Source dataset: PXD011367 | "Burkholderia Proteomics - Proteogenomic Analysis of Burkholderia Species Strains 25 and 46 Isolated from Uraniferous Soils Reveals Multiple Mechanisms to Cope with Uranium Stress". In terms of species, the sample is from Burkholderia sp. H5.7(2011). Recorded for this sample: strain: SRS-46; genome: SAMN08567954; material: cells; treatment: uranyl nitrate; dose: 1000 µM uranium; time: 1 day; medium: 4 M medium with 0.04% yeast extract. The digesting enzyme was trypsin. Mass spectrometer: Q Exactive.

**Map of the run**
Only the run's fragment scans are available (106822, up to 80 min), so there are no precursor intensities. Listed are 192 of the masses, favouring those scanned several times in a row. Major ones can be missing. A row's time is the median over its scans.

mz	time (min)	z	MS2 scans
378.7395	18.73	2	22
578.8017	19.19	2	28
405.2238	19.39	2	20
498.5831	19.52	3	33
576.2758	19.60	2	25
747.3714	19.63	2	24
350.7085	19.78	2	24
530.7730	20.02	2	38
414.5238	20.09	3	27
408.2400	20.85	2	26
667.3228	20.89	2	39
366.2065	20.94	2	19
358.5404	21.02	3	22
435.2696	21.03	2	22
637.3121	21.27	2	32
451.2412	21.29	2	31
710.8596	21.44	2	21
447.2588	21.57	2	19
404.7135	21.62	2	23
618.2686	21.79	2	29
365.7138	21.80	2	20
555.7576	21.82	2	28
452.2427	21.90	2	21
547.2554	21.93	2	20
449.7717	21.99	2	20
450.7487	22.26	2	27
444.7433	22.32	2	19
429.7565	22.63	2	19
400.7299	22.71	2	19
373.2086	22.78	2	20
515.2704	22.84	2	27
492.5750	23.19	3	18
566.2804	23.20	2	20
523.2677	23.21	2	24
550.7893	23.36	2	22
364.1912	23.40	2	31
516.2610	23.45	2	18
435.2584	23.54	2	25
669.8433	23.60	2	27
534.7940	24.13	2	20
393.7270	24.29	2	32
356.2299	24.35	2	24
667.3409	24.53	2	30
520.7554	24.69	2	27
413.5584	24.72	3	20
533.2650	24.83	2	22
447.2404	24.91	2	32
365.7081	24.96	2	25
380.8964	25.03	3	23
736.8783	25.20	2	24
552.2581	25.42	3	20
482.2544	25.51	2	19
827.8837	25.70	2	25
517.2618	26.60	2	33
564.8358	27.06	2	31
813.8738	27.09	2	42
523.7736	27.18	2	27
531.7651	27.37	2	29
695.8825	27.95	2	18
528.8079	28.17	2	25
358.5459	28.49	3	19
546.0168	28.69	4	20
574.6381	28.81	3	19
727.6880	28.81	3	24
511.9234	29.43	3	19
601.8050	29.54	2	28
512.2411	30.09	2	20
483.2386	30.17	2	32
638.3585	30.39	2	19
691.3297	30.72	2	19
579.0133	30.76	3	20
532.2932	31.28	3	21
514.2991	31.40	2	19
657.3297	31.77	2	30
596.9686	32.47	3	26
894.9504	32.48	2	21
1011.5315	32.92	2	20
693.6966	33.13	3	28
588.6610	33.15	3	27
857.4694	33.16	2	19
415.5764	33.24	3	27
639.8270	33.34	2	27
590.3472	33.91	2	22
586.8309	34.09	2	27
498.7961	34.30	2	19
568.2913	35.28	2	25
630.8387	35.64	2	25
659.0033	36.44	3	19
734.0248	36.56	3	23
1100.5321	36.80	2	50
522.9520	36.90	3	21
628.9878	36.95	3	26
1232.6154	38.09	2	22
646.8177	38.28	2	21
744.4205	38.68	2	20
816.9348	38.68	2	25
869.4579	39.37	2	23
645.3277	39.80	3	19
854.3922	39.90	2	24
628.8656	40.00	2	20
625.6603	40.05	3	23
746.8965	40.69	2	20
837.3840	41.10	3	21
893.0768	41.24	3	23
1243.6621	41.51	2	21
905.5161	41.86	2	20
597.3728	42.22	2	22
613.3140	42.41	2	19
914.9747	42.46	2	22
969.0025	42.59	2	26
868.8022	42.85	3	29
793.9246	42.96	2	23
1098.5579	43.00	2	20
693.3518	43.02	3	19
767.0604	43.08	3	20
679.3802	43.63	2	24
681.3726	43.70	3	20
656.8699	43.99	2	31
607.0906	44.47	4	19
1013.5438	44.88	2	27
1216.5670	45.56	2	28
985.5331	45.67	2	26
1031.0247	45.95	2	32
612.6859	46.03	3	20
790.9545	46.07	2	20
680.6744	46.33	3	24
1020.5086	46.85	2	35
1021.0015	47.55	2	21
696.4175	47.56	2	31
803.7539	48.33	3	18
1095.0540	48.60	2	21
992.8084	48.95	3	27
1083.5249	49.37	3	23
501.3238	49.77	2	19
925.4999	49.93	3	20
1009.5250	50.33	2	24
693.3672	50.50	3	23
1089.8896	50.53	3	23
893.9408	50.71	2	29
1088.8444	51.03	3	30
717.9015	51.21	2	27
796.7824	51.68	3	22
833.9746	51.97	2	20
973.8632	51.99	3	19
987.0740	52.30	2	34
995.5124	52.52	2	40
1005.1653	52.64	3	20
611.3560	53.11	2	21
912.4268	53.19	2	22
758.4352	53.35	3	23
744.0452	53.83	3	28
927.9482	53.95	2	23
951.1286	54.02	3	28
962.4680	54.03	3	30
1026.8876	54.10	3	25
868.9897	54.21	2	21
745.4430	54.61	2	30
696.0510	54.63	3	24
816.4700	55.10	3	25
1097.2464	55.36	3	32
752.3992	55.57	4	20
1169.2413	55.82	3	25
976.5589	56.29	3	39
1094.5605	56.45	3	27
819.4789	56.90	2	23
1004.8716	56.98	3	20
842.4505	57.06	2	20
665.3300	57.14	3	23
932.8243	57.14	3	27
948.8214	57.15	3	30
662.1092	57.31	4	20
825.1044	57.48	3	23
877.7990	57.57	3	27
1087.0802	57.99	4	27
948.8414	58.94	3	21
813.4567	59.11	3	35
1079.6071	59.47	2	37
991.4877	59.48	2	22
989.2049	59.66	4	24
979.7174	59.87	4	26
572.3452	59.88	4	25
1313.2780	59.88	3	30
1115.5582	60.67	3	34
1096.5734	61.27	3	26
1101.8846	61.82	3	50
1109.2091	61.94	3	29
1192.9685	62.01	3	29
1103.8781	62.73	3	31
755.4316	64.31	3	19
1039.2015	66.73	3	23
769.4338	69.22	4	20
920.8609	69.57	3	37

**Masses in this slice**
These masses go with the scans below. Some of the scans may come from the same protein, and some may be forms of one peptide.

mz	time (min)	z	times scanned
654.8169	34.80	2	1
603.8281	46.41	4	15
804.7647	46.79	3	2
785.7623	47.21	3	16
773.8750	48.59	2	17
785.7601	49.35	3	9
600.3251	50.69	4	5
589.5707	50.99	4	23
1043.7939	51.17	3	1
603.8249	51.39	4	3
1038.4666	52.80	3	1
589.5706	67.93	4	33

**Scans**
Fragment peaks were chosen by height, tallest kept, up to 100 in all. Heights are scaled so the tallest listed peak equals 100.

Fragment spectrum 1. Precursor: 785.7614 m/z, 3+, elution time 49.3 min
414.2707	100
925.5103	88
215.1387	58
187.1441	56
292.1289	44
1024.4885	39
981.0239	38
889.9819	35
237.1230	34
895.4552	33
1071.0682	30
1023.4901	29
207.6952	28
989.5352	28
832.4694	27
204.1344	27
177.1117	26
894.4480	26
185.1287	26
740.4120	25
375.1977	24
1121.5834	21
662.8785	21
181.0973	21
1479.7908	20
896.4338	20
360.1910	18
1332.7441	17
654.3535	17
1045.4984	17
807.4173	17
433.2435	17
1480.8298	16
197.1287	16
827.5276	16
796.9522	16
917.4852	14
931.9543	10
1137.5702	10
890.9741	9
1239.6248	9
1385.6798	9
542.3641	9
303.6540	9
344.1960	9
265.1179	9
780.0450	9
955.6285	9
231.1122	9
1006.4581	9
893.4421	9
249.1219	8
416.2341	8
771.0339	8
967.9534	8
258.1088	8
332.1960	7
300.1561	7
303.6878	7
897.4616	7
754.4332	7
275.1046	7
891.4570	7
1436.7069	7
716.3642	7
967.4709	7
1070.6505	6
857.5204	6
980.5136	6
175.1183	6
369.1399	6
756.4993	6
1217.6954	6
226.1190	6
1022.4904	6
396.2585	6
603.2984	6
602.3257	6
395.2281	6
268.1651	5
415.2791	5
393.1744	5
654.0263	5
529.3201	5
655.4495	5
Sequence: ITYQADALFDFDKATLKPLGK, near certain
Source protein: OmpA-like domain-containing protein (WK53_21615, A0AAW3NJX5, Burkholderia ubonensis)
Peak annotations:
187.1441: a2
197.1287: b2-H2O
204.1344: y2
215.1387: b2
237.1230: int. TY-CO
258.1088: int. ADA
265.1179: int. TY
268.1651: int. PLG
292.1289: int. YQ
300.1561: int. DAL
360.1910: b3-H2O
393.1744: int. TYQ
396.2585: y4-H2O
414.2707: y4
542.3641: y5
655.4495: y6
740.4120: y13++
756.4993: y7
796.9522: y14++
827.5276: y8
832.4694: y15++
889.9819: y16++
925.5103: y17++
955.6285: y9
980.5136: y18-H2O++
981.0239: y18-NH3++
989.5352: y18++
1070.6505: y10
1071.0682: y19++
1121.5834: y20++
1332.7441: y12
Likely co-fragmented peptide: AIFTLESGFNIGNGK [z=2] - b2 185.1287, b3 332.1960, y4 375.1977, b4 433.2435, y6 602.3257, y9 893.4421, y10 1022.4904

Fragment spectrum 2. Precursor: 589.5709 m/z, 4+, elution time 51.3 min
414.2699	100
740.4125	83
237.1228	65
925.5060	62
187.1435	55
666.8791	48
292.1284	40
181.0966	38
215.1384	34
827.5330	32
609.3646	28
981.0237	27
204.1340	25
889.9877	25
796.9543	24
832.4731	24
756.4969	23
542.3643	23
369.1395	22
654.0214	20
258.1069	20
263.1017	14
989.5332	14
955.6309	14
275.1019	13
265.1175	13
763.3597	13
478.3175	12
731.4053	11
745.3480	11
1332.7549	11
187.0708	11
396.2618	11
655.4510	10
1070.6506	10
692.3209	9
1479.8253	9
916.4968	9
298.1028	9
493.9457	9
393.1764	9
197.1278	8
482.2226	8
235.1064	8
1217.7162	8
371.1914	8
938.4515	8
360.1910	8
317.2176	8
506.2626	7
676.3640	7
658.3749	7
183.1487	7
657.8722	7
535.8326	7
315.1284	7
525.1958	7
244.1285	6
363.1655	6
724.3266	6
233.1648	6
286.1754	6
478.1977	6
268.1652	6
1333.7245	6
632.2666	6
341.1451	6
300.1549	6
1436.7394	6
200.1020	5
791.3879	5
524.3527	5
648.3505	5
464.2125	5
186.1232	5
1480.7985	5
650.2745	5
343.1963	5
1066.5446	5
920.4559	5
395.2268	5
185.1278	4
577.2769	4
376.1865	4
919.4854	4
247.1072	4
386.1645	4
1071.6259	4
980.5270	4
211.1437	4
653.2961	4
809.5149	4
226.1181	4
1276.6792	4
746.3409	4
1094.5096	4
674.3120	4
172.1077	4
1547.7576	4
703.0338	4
Same neutral mass as scan 1, at another charge, but 2 min later. Shared peaks include that scan's y10, y12, y13++, y14++, y15++, y16++, y17++ and y18++.
Sequence: ITYQADALFDFDKATLKPLGK, near certain
Source protein: OmpA-like domain-containing protein (WK53_21615, A0AAW3NJX5, Burkholderia ubonensis)
Peak annotations:
172.1077: int. QA-CO
183.1487: int. PL-CO
185.1278: int. AL
186.1232: y2-H2O
187.0708: int. AD
187.1435: a2
197.1278: b2-H2O
200.1020: int. QA
204.1340: y2
211.1437: int. PL
215.1384: b2
235.1064: int. FD-CO
237.1228: int. TY-CO
244.1285: int. DK
247.1072: int. TY-H2O
258.1069: int. ADA
263.1017: int. FD
265.1175: int. TY
268.1652: int. PLG
286.1754: int. ATL
292.1284: int. YQ
300.1549: int. DAL
315.1284: int. QAD
317.2176: y3
360.1910: b3-H2O
363.1655: int. YQA
371.1914: int. ADAL
376.1865: int. LFD
386.1645: int. QADA
393.1764: int. TYQ
396.2618: y4-H2O
414.2699: y4
464.2125: int. TYQA
478.3175: y9++
493.9457: y13+++
506.2626: b4
525.1958: int. FDFD
535.8326: y10++
542.3643: y5
609.3646: y11++
655.4510: y6
657.8722: y12-H2O++
658.3749: y12-H2O++ isotope
666.8791: y12++
674.3120: b6-H2O
692.3209: b6
731.4053: y13-H2O++
740.4125: y13++
745.3480: b7-H2O
746.3409: b7-NH3
756.4969: y7
763.3597: b7
791.3879: b14-H2O++
796.9543: y14++
809.5149: y8-H2O
827.5330: y8
832.4731: y15++
889.9877: y16++
916.4968: y17-H2O++
925.5060: y17++
955.6309: y9
980.5270: y18-H2O++
981.0237: y18-NH3++
989.5332: y18++
1070.6506: y10
1217.7162: y11
1332.7549: y12
1479.8253: y13

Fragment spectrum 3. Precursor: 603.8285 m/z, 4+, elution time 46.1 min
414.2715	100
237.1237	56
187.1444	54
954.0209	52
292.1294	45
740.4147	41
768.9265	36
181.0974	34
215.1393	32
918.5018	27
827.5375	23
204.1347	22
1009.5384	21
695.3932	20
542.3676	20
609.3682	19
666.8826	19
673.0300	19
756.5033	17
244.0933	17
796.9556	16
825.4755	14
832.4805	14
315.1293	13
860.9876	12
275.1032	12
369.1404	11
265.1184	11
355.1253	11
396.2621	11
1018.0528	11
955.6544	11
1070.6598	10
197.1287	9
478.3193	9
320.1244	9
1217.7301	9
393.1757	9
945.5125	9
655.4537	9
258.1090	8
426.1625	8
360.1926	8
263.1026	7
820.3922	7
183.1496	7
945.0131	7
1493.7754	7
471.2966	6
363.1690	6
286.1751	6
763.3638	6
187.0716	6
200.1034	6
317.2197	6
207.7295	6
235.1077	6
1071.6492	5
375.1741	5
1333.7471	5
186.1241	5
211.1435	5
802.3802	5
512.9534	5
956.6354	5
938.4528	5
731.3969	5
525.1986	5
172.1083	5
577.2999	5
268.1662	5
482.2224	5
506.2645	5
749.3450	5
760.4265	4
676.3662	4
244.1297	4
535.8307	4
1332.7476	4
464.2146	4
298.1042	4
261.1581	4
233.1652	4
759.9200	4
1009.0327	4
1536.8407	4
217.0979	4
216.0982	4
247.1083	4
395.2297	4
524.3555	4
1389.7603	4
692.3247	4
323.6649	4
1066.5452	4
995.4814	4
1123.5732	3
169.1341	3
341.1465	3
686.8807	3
Sequence: not identified

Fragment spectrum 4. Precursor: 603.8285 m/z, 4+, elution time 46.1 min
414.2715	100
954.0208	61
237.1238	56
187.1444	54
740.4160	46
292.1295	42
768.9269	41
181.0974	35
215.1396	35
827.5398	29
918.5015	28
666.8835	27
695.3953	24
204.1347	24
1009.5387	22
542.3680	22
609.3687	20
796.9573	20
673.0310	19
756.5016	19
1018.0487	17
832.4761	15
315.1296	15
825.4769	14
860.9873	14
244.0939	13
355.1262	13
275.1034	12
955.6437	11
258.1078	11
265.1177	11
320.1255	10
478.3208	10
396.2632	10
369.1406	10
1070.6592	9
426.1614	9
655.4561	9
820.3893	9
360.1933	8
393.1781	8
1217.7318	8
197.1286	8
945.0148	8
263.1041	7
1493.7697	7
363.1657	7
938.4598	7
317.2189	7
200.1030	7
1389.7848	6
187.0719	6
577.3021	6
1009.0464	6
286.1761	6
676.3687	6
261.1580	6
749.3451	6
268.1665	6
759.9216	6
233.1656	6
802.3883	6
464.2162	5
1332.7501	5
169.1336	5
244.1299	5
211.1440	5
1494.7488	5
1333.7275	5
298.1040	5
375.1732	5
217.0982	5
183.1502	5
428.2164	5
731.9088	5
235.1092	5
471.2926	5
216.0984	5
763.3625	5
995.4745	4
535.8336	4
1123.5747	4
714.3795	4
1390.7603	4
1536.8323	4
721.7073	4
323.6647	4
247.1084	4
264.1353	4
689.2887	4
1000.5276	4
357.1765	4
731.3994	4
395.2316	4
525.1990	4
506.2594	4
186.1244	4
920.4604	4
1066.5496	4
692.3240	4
Sequence: none found

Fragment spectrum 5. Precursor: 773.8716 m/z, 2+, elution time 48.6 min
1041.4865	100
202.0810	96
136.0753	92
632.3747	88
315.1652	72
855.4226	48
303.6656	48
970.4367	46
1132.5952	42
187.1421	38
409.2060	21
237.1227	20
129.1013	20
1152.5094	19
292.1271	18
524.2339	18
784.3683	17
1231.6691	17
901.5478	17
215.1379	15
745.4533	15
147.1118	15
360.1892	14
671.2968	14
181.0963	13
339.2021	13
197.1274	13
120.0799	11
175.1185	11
Against scan 2, the neutral mass is about 808.53 Da lighter. Recurring here: that scan's b2. Shifted by that mass: that scan's y12 to 524.2339 (y4 here), y13 to 671.2968 (y5 here).
Sequence: ITYQADALFDFDK, near certain
Source protein: OmpA-like domain-containing protein (WK53_21615, A0AAW3NJX5, Burkholderia ubonensis)
Peak annotations:
120.0799: immonium F
129.1013: y1-H2O
136.0753: immonium Y
147.1118: y1
187.1421: a2
197.1274: b2-H2O
215.1379: b2
292.1271: int. YQ
360.1892: b3-H2O
409.2060: y3
524.2339: y4
671.2968: y5
855.4226: y7
970.4367: y8
1041.4865: y9
1152.5094: y10-NH3

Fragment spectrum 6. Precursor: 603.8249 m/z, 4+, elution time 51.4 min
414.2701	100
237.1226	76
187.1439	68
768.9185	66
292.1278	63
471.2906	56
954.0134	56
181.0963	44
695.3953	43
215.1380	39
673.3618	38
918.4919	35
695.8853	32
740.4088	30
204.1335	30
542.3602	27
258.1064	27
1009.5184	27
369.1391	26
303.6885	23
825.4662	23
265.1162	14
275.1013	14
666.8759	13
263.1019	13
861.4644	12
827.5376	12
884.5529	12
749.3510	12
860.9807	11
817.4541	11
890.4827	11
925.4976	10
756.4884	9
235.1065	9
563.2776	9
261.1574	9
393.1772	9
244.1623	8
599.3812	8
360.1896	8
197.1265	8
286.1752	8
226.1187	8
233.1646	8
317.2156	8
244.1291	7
Sequence: ITYQADALFD(cam)FDKATLKPLGK, long shot; alternatively ITYQADALFDFD(cam)KATLKPLGK, long shot; alternatively ITYQADALFDFDK(cam)ATLKPLGK, long shot; alternatively ITYQAD(cam)ALFDFDKATLKPLGK, long shot
Source protein: OmpA-like domain-containing protein (WK53_21615, A0AAW3NJX5, Burkholderia ubonensis), if the peptide is right
Peak annotations for the first candidate:
187.1439: a2
197.1265: b2-H2O
204.1335: y2
215.1380: b2
233.1646: int. LF-CO
235.1065: int. FD-CO
237.1226: int. TY-CO
244.1291: int. DK
258.1064: int. ADA
261.1574: int. LF
263.1019: int. FD
265.1162: int. TY
286.1752: int. ATL
292.1278: int. YQ
317.2156: y3
360.1896: b3-H2O
393.1772: int. TYQ
414.2701: y4
542.3602: y5
695.3953: y12++
756.4884: y7
768.9185: y13++
825.4662: y14++
827.5376: y8
860.9807: y15++
918.4919: y16++
954.0134: y17++
1009.5184: y18-NH3++

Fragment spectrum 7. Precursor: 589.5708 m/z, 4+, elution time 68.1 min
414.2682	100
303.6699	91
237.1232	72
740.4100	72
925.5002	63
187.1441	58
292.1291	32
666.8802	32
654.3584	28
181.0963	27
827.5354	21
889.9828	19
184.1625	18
Same precursor as scan 2, but 17 min later. The peaks in common include that scan's y4, y8, y12++, y13++, y16++ and y17++.
Sequence: ITYQADALFDFDKATLKPLGK, very likely
Source protein: OmpA-like domain-containing protein (WK53_21615, A0AAW3NJX5, Burkholderia ubonensis)
Peak annotations:
187.1441: a2
292.1291: int. YQ
414.2682: y4
666.8802: y12++
740.4100: y13++
827.5354: y8
889.9828: y16++
925.5002: y17++

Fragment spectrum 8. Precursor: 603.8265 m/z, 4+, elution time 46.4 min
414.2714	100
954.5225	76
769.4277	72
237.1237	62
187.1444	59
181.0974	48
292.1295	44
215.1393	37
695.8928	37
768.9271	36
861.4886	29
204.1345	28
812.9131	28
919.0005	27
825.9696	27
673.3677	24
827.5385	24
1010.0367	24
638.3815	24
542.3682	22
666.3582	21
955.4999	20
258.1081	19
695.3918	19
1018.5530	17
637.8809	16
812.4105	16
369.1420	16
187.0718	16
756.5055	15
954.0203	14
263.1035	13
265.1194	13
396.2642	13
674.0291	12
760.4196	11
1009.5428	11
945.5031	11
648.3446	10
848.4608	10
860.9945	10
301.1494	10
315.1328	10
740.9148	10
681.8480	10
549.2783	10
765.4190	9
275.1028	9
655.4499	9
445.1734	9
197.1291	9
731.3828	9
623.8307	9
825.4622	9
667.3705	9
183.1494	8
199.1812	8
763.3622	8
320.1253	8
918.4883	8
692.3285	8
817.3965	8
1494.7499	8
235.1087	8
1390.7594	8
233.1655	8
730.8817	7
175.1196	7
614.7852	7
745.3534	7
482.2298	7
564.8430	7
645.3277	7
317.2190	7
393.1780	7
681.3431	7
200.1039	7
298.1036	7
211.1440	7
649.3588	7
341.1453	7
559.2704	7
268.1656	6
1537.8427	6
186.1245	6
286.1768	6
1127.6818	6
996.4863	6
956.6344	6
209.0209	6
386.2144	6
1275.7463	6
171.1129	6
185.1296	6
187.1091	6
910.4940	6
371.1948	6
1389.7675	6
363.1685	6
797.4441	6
Compared with scan 1, the neutral mass is about 57.01 Da heavier. Recurring here: that scan's b2, y2, y4, y5, y6, y7 and y8. Shifted by that mass, divided by the ion's charge: that scan's y10 to 1127.6818, y12 to 1389.7675, y13++ to 768.9271, y14++ to 825.4622, y15++ to 860.9945.
Sequence: ITYQADALFDFD(cam)KATLKPLGK, toss-up; alternatively ITYQADALFDFDK(cam)ATLKPLGK, long shot
Source protein: OmpA-like domain-containing protein (WK53_21615, A0AAW3NJX5, Burkholderia ubonensis), if the peptide is right
Peak annotations for the first candidate:
186.1245: y2-H2O
187.1091: y2-NH3
187.1444: a2
197.1291: b2-H2O
204.1345: y2
215.1393: b2
258.1081: int. ADA
268.1656: int. PLG
286.1768: int. ATL
315.1328: int. QAD
317.2190: y3
363.1685: int. YQA
371.1948: int. ADAL
393.1780: int. TYQ
396.2642: y4-H2O
414.2714: y4
542.3682: y5
637.8809: y11++
638.3815: y11++ isotope
655.4499: y6
692.3285: b6
695.3918: y12++
745.3534: b7-H2O
756.5055: y7
760.4196: y13-NH3++
763.3622: b7
768.9271: y13++
825.4622: y14++
827.5385: y8
860.9945: y15++
918.4883: y16++
945.5031: y17-NH3++
954.0203: y17++
1009.5428: y18-NH3++
1010.0367: y18-NH3++ isotope
1127.6818: y10
1389.7675: y12
1390.7594: y12 isotope

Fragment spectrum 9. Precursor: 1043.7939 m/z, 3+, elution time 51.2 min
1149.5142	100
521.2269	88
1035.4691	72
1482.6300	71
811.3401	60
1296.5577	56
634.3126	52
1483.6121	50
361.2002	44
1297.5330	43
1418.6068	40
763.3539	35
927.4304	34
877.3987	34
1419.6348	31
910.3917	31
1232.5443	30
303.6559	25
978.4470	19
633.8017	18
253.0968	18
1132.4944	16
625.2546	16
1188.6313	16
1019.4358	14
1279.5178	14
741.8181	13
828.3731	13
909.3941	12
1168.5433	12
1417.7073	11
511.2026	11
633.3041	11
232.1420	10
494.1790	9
Sequence: QAVNDNWVNGTGEYVWM(ox)NGTNELC(cam)WR, very likely
Source protein: OmpA-like domain-containing protein (WK53_21615, A0AAW3NJX5, Burkholderia ubonensis)
Peak annotations:
361.2002: y2
521.2269: y3
625.2546: b6-NH3
634.3126: y4
741.8181: y11++
763.3539: y5
811.3401: b7-NH3
828.3731: b7
877.3987: y6
927.4304: b8
978.4470: y7
1035.4691: y8
1132.4944: y9-NH3
1149.5142: y9
1232.5443: y10-CH4SO
1279.5178: y10-NH3
1296.5577: y10
1482.6300: y11

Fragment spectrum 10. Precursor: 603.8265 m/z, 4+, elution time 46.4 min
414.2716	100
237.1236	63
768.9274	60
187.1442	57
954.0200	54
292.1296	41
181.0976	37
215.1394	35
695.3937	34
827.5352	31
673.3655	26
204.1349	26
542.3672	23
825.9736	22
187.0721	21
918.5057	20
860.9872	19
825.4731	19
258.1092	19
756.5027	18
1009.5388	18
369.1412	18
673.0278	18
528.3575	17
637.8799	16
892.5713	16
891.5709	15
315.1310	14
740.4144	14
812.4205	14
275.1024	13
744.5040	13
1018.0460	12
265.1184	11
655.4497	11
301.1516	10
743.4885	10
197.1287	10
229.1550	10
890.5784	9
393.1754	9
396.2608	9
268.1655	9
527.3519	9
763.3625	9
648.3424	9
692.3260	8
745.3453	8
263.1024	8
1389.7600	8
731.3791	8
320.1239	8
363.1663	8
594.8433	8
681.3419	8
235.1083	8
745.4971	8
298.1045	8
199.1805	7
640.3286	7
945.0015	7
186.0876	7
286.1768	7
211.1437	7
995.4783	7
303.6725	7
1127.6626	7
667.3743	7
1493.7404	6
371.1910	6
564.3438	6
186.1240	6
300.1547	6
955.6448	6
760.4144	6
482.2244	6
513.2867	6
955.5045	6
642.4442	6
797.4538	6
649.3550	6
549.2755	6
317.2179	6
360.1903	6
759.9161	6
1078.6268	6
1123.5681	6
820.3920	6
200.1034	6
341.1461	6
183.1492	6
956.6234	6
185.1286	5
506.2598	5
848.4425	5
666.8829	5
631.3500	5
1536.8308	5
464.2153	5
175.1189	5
Relative to scan 1, the neutral mass is about 57.01 Da heavier. Recurring here: scan 1's b2, y2, y4, y5, y6, y7, y8 and y9. Shifted by that mass, divided by the ion's charge: scan 1's y10 to 1127.6626, y12 to 1389.7600, y13++ to 768.9274, y14++ to 825.4731, y15++ to 860.9872.
Sequence: ITYQADALFDFD(cam)KATLKPLGK, likely; alternatively ITYQADALFDFDK(cam)ATLKPLGK, long shot
Source protein: OmpA-like domain-containing protein (WK53_21615, A0AAW3NJX5, Burkholderia ubonensis)
Peak annotations for the first candidate:
183.1492: int. PL-CO
185.1286: int. AL
186.1240: y2-H2O
187.0721: int. AD
187.1442: a2
197.1287: b2-H2O
200.1034: int. QA
204.1349: y2
211.1437: int. PL
215.1394: b2
235.1083: int. FD-CO
237.1236: int. TY-CO
258.1092: int. ADA
263.1024: int. FD
265.1184: int. TY
268.1655: int. PLG
286.1768: int. ATL
292.1296: int. YQ
300.1547: int. DAL
301.1516: int. D(cam)K
315.1310: int. QAD
317.2179: y3
320.1239: int. FD(cam)
360.1903: b3-H2O
363.1663: int. YQA
371.1910: int. ADAL
393.1754: int. TYQ
396.2608: y4-H2O
414.2716: y4
464.2153: int. TYQA
506.2598: b4
542.3672: y5
564.3438: y10++
637.8799: y11++
655.4497: y6
692.3260: b6
695.3937: y12++
745.3453: b7-H2O
756.5027: y7
759.9161: y13-H2O++
760.4144: y13-NH3++
763.3625: b7
768.9274: y13++
820.3920: b14-NH3++
825.4731: y14++
825.9736: y14++ isotope
827.5352: y8
860.9872: y15++
918.5057: y16++
945.0015: y17-H2O++
954.0200: y17++
955.6448: y9
1009.5388: y18-NH3++
1018.0460: y18++
1127.6626: y10
1389.7600: y12
1536.8308: y13

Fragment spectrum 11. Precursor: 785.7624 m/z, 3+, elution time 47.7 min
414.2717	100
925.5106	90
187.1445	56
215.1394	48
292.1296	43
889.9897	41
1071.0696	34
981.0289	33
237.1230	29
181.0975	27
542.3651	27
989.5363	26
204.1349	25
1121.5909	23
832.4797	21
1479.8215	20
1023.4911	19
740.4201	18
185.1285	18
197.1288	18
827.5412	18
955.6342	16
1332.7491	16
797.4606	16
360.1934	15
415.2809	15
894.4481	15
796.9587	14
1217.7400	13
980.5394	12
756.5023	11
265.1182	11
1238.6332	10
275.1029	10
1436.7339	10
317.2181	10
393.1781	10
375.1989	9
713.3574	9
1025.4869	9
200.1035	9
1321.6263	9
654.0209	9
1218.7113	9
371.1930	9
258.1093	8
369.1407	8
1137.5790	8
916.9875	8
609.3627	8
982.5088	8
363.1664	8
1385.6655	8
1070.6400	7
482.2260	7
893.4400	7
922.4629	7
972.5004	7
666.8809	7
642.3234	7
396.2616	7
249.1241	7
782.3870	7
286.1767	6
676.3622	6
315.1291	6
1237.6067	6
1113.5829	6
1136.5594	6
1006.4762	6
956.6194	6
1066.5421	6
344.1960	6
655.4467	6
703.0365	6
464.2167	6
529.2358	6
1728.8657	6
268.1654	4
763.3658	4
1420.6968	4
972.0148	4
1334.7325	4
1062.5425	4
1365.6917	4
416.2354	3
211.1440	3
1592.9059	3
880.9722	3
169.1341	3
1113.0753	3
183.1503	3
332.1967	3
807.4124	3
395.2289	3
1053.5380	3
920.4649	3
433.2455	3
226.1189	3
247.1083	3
The same precursor as scan 1, but 2 min earlier. Shared peaks include that scan's y13++, y14++, y15++, y16++, y17++, y18++, y19++ and y20++.
Sequence: ITYQADALFDFDKATLKPLGK, near certain
Source protein: OmpA-like domain-containing protein (WK53_21615, A0AAW3NJX5, Burkholderia ubonensis)
Peak annotations:
183.1503: int. PL-CO
185.1285: int. AL
187.1445: a2
197.1288: b2-H2O
200.1035: int. QA
204.1349: y2
211.1440: int. PL
215.1394: b2
237.1230: int. TY-CO
247.1083: int. TY-H2O
258.1093: int. ADA
265.1182: int. TY
268.1654: int. PLG
286.1767: int. ATL
292.1296: int. YQ
315.1291: int. QAD
317.2181: y3
332.1967: int. ALF
360.1934: b3-H2O
363.1664: int. YQA
371.1930: int. ADAL
393.1781: int. TYQ
396.2616: y4-H2O
414.2717: y4
464.2167: int. TYQA
542.3651: y5
609.3627: y11++
655.4467: y6
666.8809: y12++
740.4201: y13++
756.5023: y7
763.3658: b7
796.9587: y14++
797.4606: y14++ isotope
827.5412: y8
832.4797: y15++
880.9722: y16-H2O++
889.9897: y16++
916.9875: y17-NH3++
925.5106: y17++
955.6342: y9
980.5394: y18-H2O++
981.0289: y18-NH3++
989.5363: y18++
1006.4762: b9-NH3
1062.5425: y19-NH3++
1071.0696: y19++
1113.0753: y20-NH3++
1113.5829: y20-NH3++ isotope
1121.5909: y20++
1217.7400: y11
1332.7491: y12
1479.8215: y13
1592.9059: y14

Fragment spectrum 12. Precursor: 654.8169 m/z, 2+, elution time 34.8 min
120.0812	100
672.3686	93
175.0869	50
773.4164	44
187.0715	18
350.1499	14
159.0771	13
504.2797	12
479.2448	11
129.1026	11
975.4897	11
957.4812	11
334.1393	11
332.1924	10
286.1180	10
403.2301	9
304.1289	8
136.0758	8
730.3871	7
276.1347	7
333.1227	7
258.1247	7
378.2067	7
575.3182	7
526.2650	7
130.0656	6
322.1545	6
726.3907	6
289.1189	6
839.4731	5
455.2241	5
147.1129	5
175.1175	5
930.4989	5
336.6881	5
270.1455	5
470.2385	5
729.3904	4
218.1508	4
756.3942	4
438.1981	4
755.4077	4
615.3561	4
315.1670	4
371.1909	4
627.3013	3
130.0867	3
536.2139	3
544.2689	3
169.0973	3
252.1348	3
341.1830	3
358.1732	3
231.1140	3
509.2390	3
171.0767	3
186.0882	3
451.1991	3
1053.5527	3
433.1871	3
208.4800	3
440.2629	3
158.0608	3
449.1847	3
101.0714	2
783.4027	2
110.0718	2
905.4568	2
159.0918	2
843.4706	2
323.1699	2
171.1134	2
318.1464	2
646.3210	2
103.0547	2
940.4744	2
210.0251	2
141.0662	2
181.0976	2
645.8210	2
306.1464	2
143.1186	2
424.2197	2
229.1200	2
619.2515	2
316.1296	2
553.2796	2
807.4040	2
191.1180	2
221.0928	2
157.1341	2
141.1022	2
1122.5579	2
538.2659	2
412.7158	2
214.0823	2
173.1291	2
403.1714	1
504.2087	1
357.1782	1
Sequence: DAFW(ox)TPATANAK, very likely
Source protein: OmpA-like domain-containing protein (WK53_21615, A0AAW3NJX5, Burkholderia ubonensis)
Peak annotations:
120.0812: immonium F
129.1026: y1-H2O
130.0867: y1-NH3
141.1022: int. PA-CO
147.1129: y1
159.0771: a2
159.0918: immonium W
169.0973: int. PA
186.0882: int. AN
187.0715: b2
218.1508: y2
252.1348: int. TPA-H2O
270.1455: int. TPA
276.1347: int. W(ox)T-CO
286.1180: int. W(ox)T-H2O
304.1289: int. W(ox)T
306.1464: a3
315.1670: y3-NH3
316.1296: b3-H2O
322.1545: int. FW(ox)-CO
332.1924: y3
334.1393: b3
336.6881: y7++
341.1830: int. PATA
350.1499: int. FW(ox)
358.1732: int. ATAN
371.1909: int. TPAT
378.2067: y8-H2O++
403.2301: y4
433.1871: int. FW(ox)T-H2O
451.1991: int. FW(ox)T
455.2241: int. PATAN
479.2448: y9-H2O++
504.2797: y5
526.2650: int. PATANA
536.2139: b4
575.3182: y6
619.2515: b5-H2O
672.3686: y7
755.4077: y8-H2O
756.3942: y8-NH3
773.4164: y8
957.4812: y9-H2O
975.4897: y9
1122.5579: y10

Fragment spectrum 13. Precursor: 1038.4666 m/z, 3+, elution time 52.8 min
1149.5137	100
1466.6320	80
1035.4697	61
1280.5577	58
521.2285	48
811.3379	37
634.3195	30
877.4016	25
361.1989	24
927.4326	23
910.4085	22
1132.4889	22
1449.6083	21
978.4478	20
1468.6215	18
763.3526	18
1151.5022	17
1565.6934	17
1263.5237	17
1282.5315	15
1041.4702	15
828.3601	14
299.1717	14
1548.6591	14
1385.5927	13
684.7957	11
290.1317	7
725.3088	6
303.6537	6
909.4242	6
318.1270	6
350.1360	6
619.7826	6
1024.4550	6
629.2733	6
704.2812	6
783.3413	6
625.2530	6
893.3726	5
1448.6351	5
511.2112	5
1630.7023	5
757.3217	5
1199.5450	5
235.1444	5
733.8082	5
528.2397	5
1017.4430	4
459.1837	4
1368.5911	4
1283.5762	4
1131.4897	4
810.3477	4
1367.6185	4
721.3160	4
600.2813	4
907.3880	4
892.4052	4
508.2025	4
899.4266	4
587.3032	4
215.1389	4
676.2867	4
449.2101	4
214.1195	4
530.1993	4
Relative to scan 9, this peptide measures about 15.98 Da lighter. Shared peaks include that scan's y2, y3, y4, y5, y6, y7, y8 and y9. Moved by the same mass: that scan's y10 to 1280.5577, y11 to 1466.6320.
Sequence: QAVNDNWVNGTGEYVWMNGTNELC(cam)WR, near certain
Source protein: OmpA-like domain-containing protein (WK53_21615, A0AAW3NJX5, Burkholderia ubonensis)
Peak annotations:
214.1195: int. VN
290.1317: int. WM-CO
299.1717: b3
318.1270: int. WM
350.1360: int. GEY
361.1989: y2
511.2112: b5-NH3
521.2285: y3
528.2397: b5
530.1993: int. NDNW
625.2530: b6-NH3
634.3195: y4
725.3088: y11-NH3++
733.8082: y11++
763.3526: y5
783.3413: y12++
810.3477: b7-H2O
811.3379: b7-NH3
828.3601: b7
877.4016: y6
909.4242: b8-H2O
910.4085: b8-NH3
927.4326: b8
978.4478: y7
1017.4430: y8-H2O
1024.4550: b9-NH3
1035.4697: y8
1041.4702: b9
1131.4897: y9-H2O
1132.4889: y9-NH3
1149.5137: y9
1199.5450: b11
1263.5237: y10-NH3
1280.5577: y10
1367.6185: b13-H2O
1368.5911: b13-NH3
1385.5927: b13
1448.6351: y11-H2O
1449.6083: y11-NH3
1466.6320: y11
1548.6591: b14
1565.6934: y12
1630.7023: b15-NH3

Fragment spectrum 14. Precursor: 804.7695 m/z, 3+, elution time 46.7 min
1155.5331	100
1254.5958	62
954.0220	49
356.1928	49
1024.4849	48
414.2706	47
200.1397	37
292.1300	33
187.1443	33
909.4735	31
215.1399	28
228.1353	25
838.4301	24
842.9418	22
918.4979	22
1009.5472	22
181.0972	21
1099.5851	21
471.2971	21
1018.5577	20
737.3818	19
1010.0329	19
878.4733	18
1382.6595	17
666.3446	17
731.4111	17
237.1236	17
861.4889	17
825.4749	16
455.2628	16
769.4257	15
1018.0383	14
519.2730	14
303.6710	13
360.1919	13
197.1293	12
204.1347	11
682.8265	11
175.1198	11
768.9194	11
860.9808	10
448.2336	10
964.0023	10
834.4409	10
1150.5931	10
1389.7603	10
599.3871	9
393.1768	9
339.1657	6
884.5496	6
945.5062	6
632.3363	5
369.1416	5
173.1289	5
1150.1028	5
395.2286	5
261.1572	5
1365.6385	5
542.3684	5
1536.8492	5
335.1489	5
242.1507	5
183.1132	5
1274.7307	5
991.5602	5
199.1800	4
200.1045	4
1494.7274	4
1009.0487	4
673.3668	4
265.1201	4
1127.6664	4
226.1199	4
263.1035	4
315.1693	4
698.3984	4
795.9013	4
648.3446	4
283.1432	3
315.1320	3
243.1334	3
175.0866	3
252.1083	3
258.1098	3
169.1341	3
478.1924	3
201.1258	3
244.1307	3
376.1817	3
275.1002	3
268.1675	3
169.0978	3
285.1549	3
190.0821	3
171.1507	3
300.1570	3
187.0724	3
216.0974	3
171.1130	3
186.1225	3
Sequence: unknown

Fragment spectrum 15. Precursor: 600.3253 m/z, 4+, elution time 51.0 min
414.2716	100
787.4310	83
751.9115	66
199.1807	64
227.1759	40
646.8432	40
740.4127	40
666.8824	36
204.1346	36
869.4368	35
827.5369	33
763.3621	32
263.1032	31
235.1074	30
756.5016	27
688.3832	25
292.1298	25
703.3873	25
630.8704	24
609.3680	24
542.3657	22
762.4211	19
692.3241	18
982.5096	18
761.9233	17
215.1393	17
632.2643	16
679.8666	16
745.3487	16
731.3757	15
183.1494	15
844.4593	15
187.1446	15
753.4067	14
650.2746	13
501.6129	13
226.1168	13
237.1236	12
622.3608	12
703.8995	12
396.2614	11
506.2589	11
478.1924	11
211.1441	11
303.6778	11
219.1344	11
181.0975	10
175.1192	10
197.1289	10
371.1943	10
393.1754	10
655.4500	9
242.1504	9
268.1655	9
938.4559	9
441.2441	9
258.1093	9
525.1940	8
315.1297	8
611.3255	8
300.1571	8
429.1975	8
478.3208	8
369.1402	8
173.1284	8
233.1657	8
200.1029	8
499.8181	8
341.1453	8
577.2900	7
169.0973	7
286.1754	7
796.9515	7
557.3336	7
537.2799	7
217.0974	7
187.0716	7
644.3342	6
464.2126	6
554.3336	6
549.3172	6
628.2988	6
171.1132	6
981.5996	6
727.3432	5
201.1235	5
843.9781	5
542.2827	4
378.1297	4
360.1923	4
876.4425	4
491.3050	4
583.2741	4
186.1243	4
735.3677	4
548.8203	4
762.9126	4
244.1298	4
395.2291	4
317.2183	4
Against scan 11, the neutral mass is about 43.01 Da heavier. Recurring here: scan 11's b7, y2, y3, y4, y5, y6, y7 and y8. Moved by the same mass, divided by the ion's charge: scan 11's y11++ to 630.8704, y12++ to 688.3832, y13++ to 761.9233.
Sequence: ITYQADALFDFDK(carb)ATLKPLGK, very likely
Source protein: OmpA-like domain-containing protein (WK53_21615, A0AAW3NJX5, Burkholderia ubonensis)
Peak annotations:
186.1243: y2-H2O
187.1446: a2
197.1289: b2-H2O
204.1346: y2
215.1393: b2
258.1093: int. ADA
268.1655: int. PLG
286.1754: int. ATL
300.1571: int. DAL
315.1297: int. QAD
317.2183: y3
360.1923: b3-H2O
371.1943: int. ADAL
378.1297: int. DFD
393.1754: int. TYQ
396.2614: y4-H2O
414.2716: y4
464.2126: int. TYQA
478.1924: int. YQAD
491.3050: y9-NH3++
499.8181: y9++
506.2589: b4
525.1940: int. FDFD
542.3657: y5
548.8203: y10-NH3++
557.3336: y10++
577.2900: b5
622.3608: y11-NH3++
630.8704: y11++
655.4500: y6
679.8666: y12-NH3++
688.3832: y12++
692.3241: b6
735.3677: a7
745.3487: b7-H2O
753.4067: y13-NH3++
756.5016: y7
761.9233: y13++
762.4211: y13++ isotope
763.3621: b7
827.5369: y8
876.4425: b8
981.5996: y9-NH3

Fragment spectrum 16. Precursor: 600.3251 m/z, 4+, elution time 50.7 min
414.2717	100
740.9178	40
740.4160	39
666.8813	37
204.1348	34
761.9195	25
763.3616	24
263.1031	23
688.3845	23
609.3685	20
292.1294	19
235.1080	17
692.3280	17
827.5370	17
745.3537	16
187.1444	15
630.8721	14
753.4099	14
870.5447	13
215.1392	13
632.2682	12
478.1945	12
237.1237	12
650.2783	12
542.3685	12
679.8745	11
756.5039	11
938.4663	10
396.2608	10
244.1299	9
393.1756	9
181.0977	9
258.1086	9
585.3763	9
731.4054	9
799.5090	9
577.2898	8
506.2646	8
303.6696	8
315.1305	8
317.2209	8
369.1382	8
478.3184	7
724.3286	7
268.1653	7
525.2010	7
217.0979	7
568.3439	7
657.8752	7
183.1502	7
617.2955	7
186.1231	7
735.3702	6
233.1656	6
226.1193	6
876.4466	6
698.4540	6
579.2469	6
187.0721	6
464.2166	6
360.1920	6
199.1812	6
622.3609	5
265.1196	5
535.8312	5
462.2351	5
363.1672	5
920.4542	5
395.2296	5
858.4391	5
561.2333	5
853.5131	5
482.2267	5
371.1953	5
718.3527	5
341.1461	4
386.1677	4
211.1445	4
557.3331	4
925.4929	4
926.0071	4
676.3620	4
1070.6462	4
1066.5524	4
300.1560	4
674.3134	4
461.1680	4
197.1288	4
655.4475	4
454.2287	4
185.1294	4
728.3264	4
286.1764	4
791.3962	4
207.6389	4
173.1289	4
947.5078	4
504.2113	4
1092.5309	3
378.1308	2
The same neutral mass and time as scan 15, whose y5, y6, y7, y8, y10++, y11++, y12++ and y13++ are here too. So it is probably the same peptide, though this scan can't settle it alone.
Sequence: no reliable match

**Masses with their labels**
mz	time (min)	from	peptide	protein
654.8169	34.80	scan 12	DAFW(ox)TPATANAK	OmpA-like domain-containing protein (A0AAW3NJX5)
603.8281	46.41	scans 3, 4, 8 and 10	ITYQADALFDFD(cam)KATLKPLGK (site uncertain)	OmpA-like domain-containing protein (A0AAW3NJX5)
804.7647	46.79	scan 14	not assigned	-
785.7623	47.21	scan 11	ITYQADALFDFDKATLKPLGK	OmpA-like domain-containing protein (A0AAW3NJX5)
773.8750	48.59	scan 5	ITYQADALFDFDK	OmpA-like domain-containing protein (A0AAW3NJX5)
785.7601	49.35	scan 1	ITYQADALFDFDKATLKPLGK	OmpA-like domain-containing protein (A0AAW3NJX5)
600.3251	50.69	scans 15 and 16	ITYQADALFDFDK(carb)ATLKPLGK	OmpA-like domain-containing protein (A0AAW3NJX5)
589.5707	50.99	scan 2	ITYQADALFDFDKATLKPLGK	OmpA-like domain-containing protein (A0AAW3NJX5)
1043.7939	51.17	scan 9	QAVNDNWVNGTGEYVWM(ox)NGTNELC(cam)WR	OmpA-like domain-containing protein (A0AAW3NJX5)
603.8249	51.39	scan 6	ITYQADALFD(cam)FDKATLKPLGK (only a guess)	OmpA-like domain-containing protein (A0AAW3NJX5), if the peptide is right
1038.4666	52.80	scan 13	QAVNDNWVNGTGEYVWMNGTNELC(cam)WR	OmpA-like domain-containing protein (A0AAW3NJX5)
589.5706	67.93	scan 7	ITYQADALFDFDKATLKPLGK	OmpA-like domain-containing protein (A0AAW3NJX5)

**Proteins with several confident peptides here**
- Scans 1, 2, 5, 7, 9, 10, 11, 12, 13 and 15: 4 peptides of OmpA-like domain-containing protein (WK53_21615, A0AAW3NJX5, Burkholderia ubonensis). These scans cover residues 30-67 and 94-114 of its 223 residues. Scans 6 and 8 may belong here too.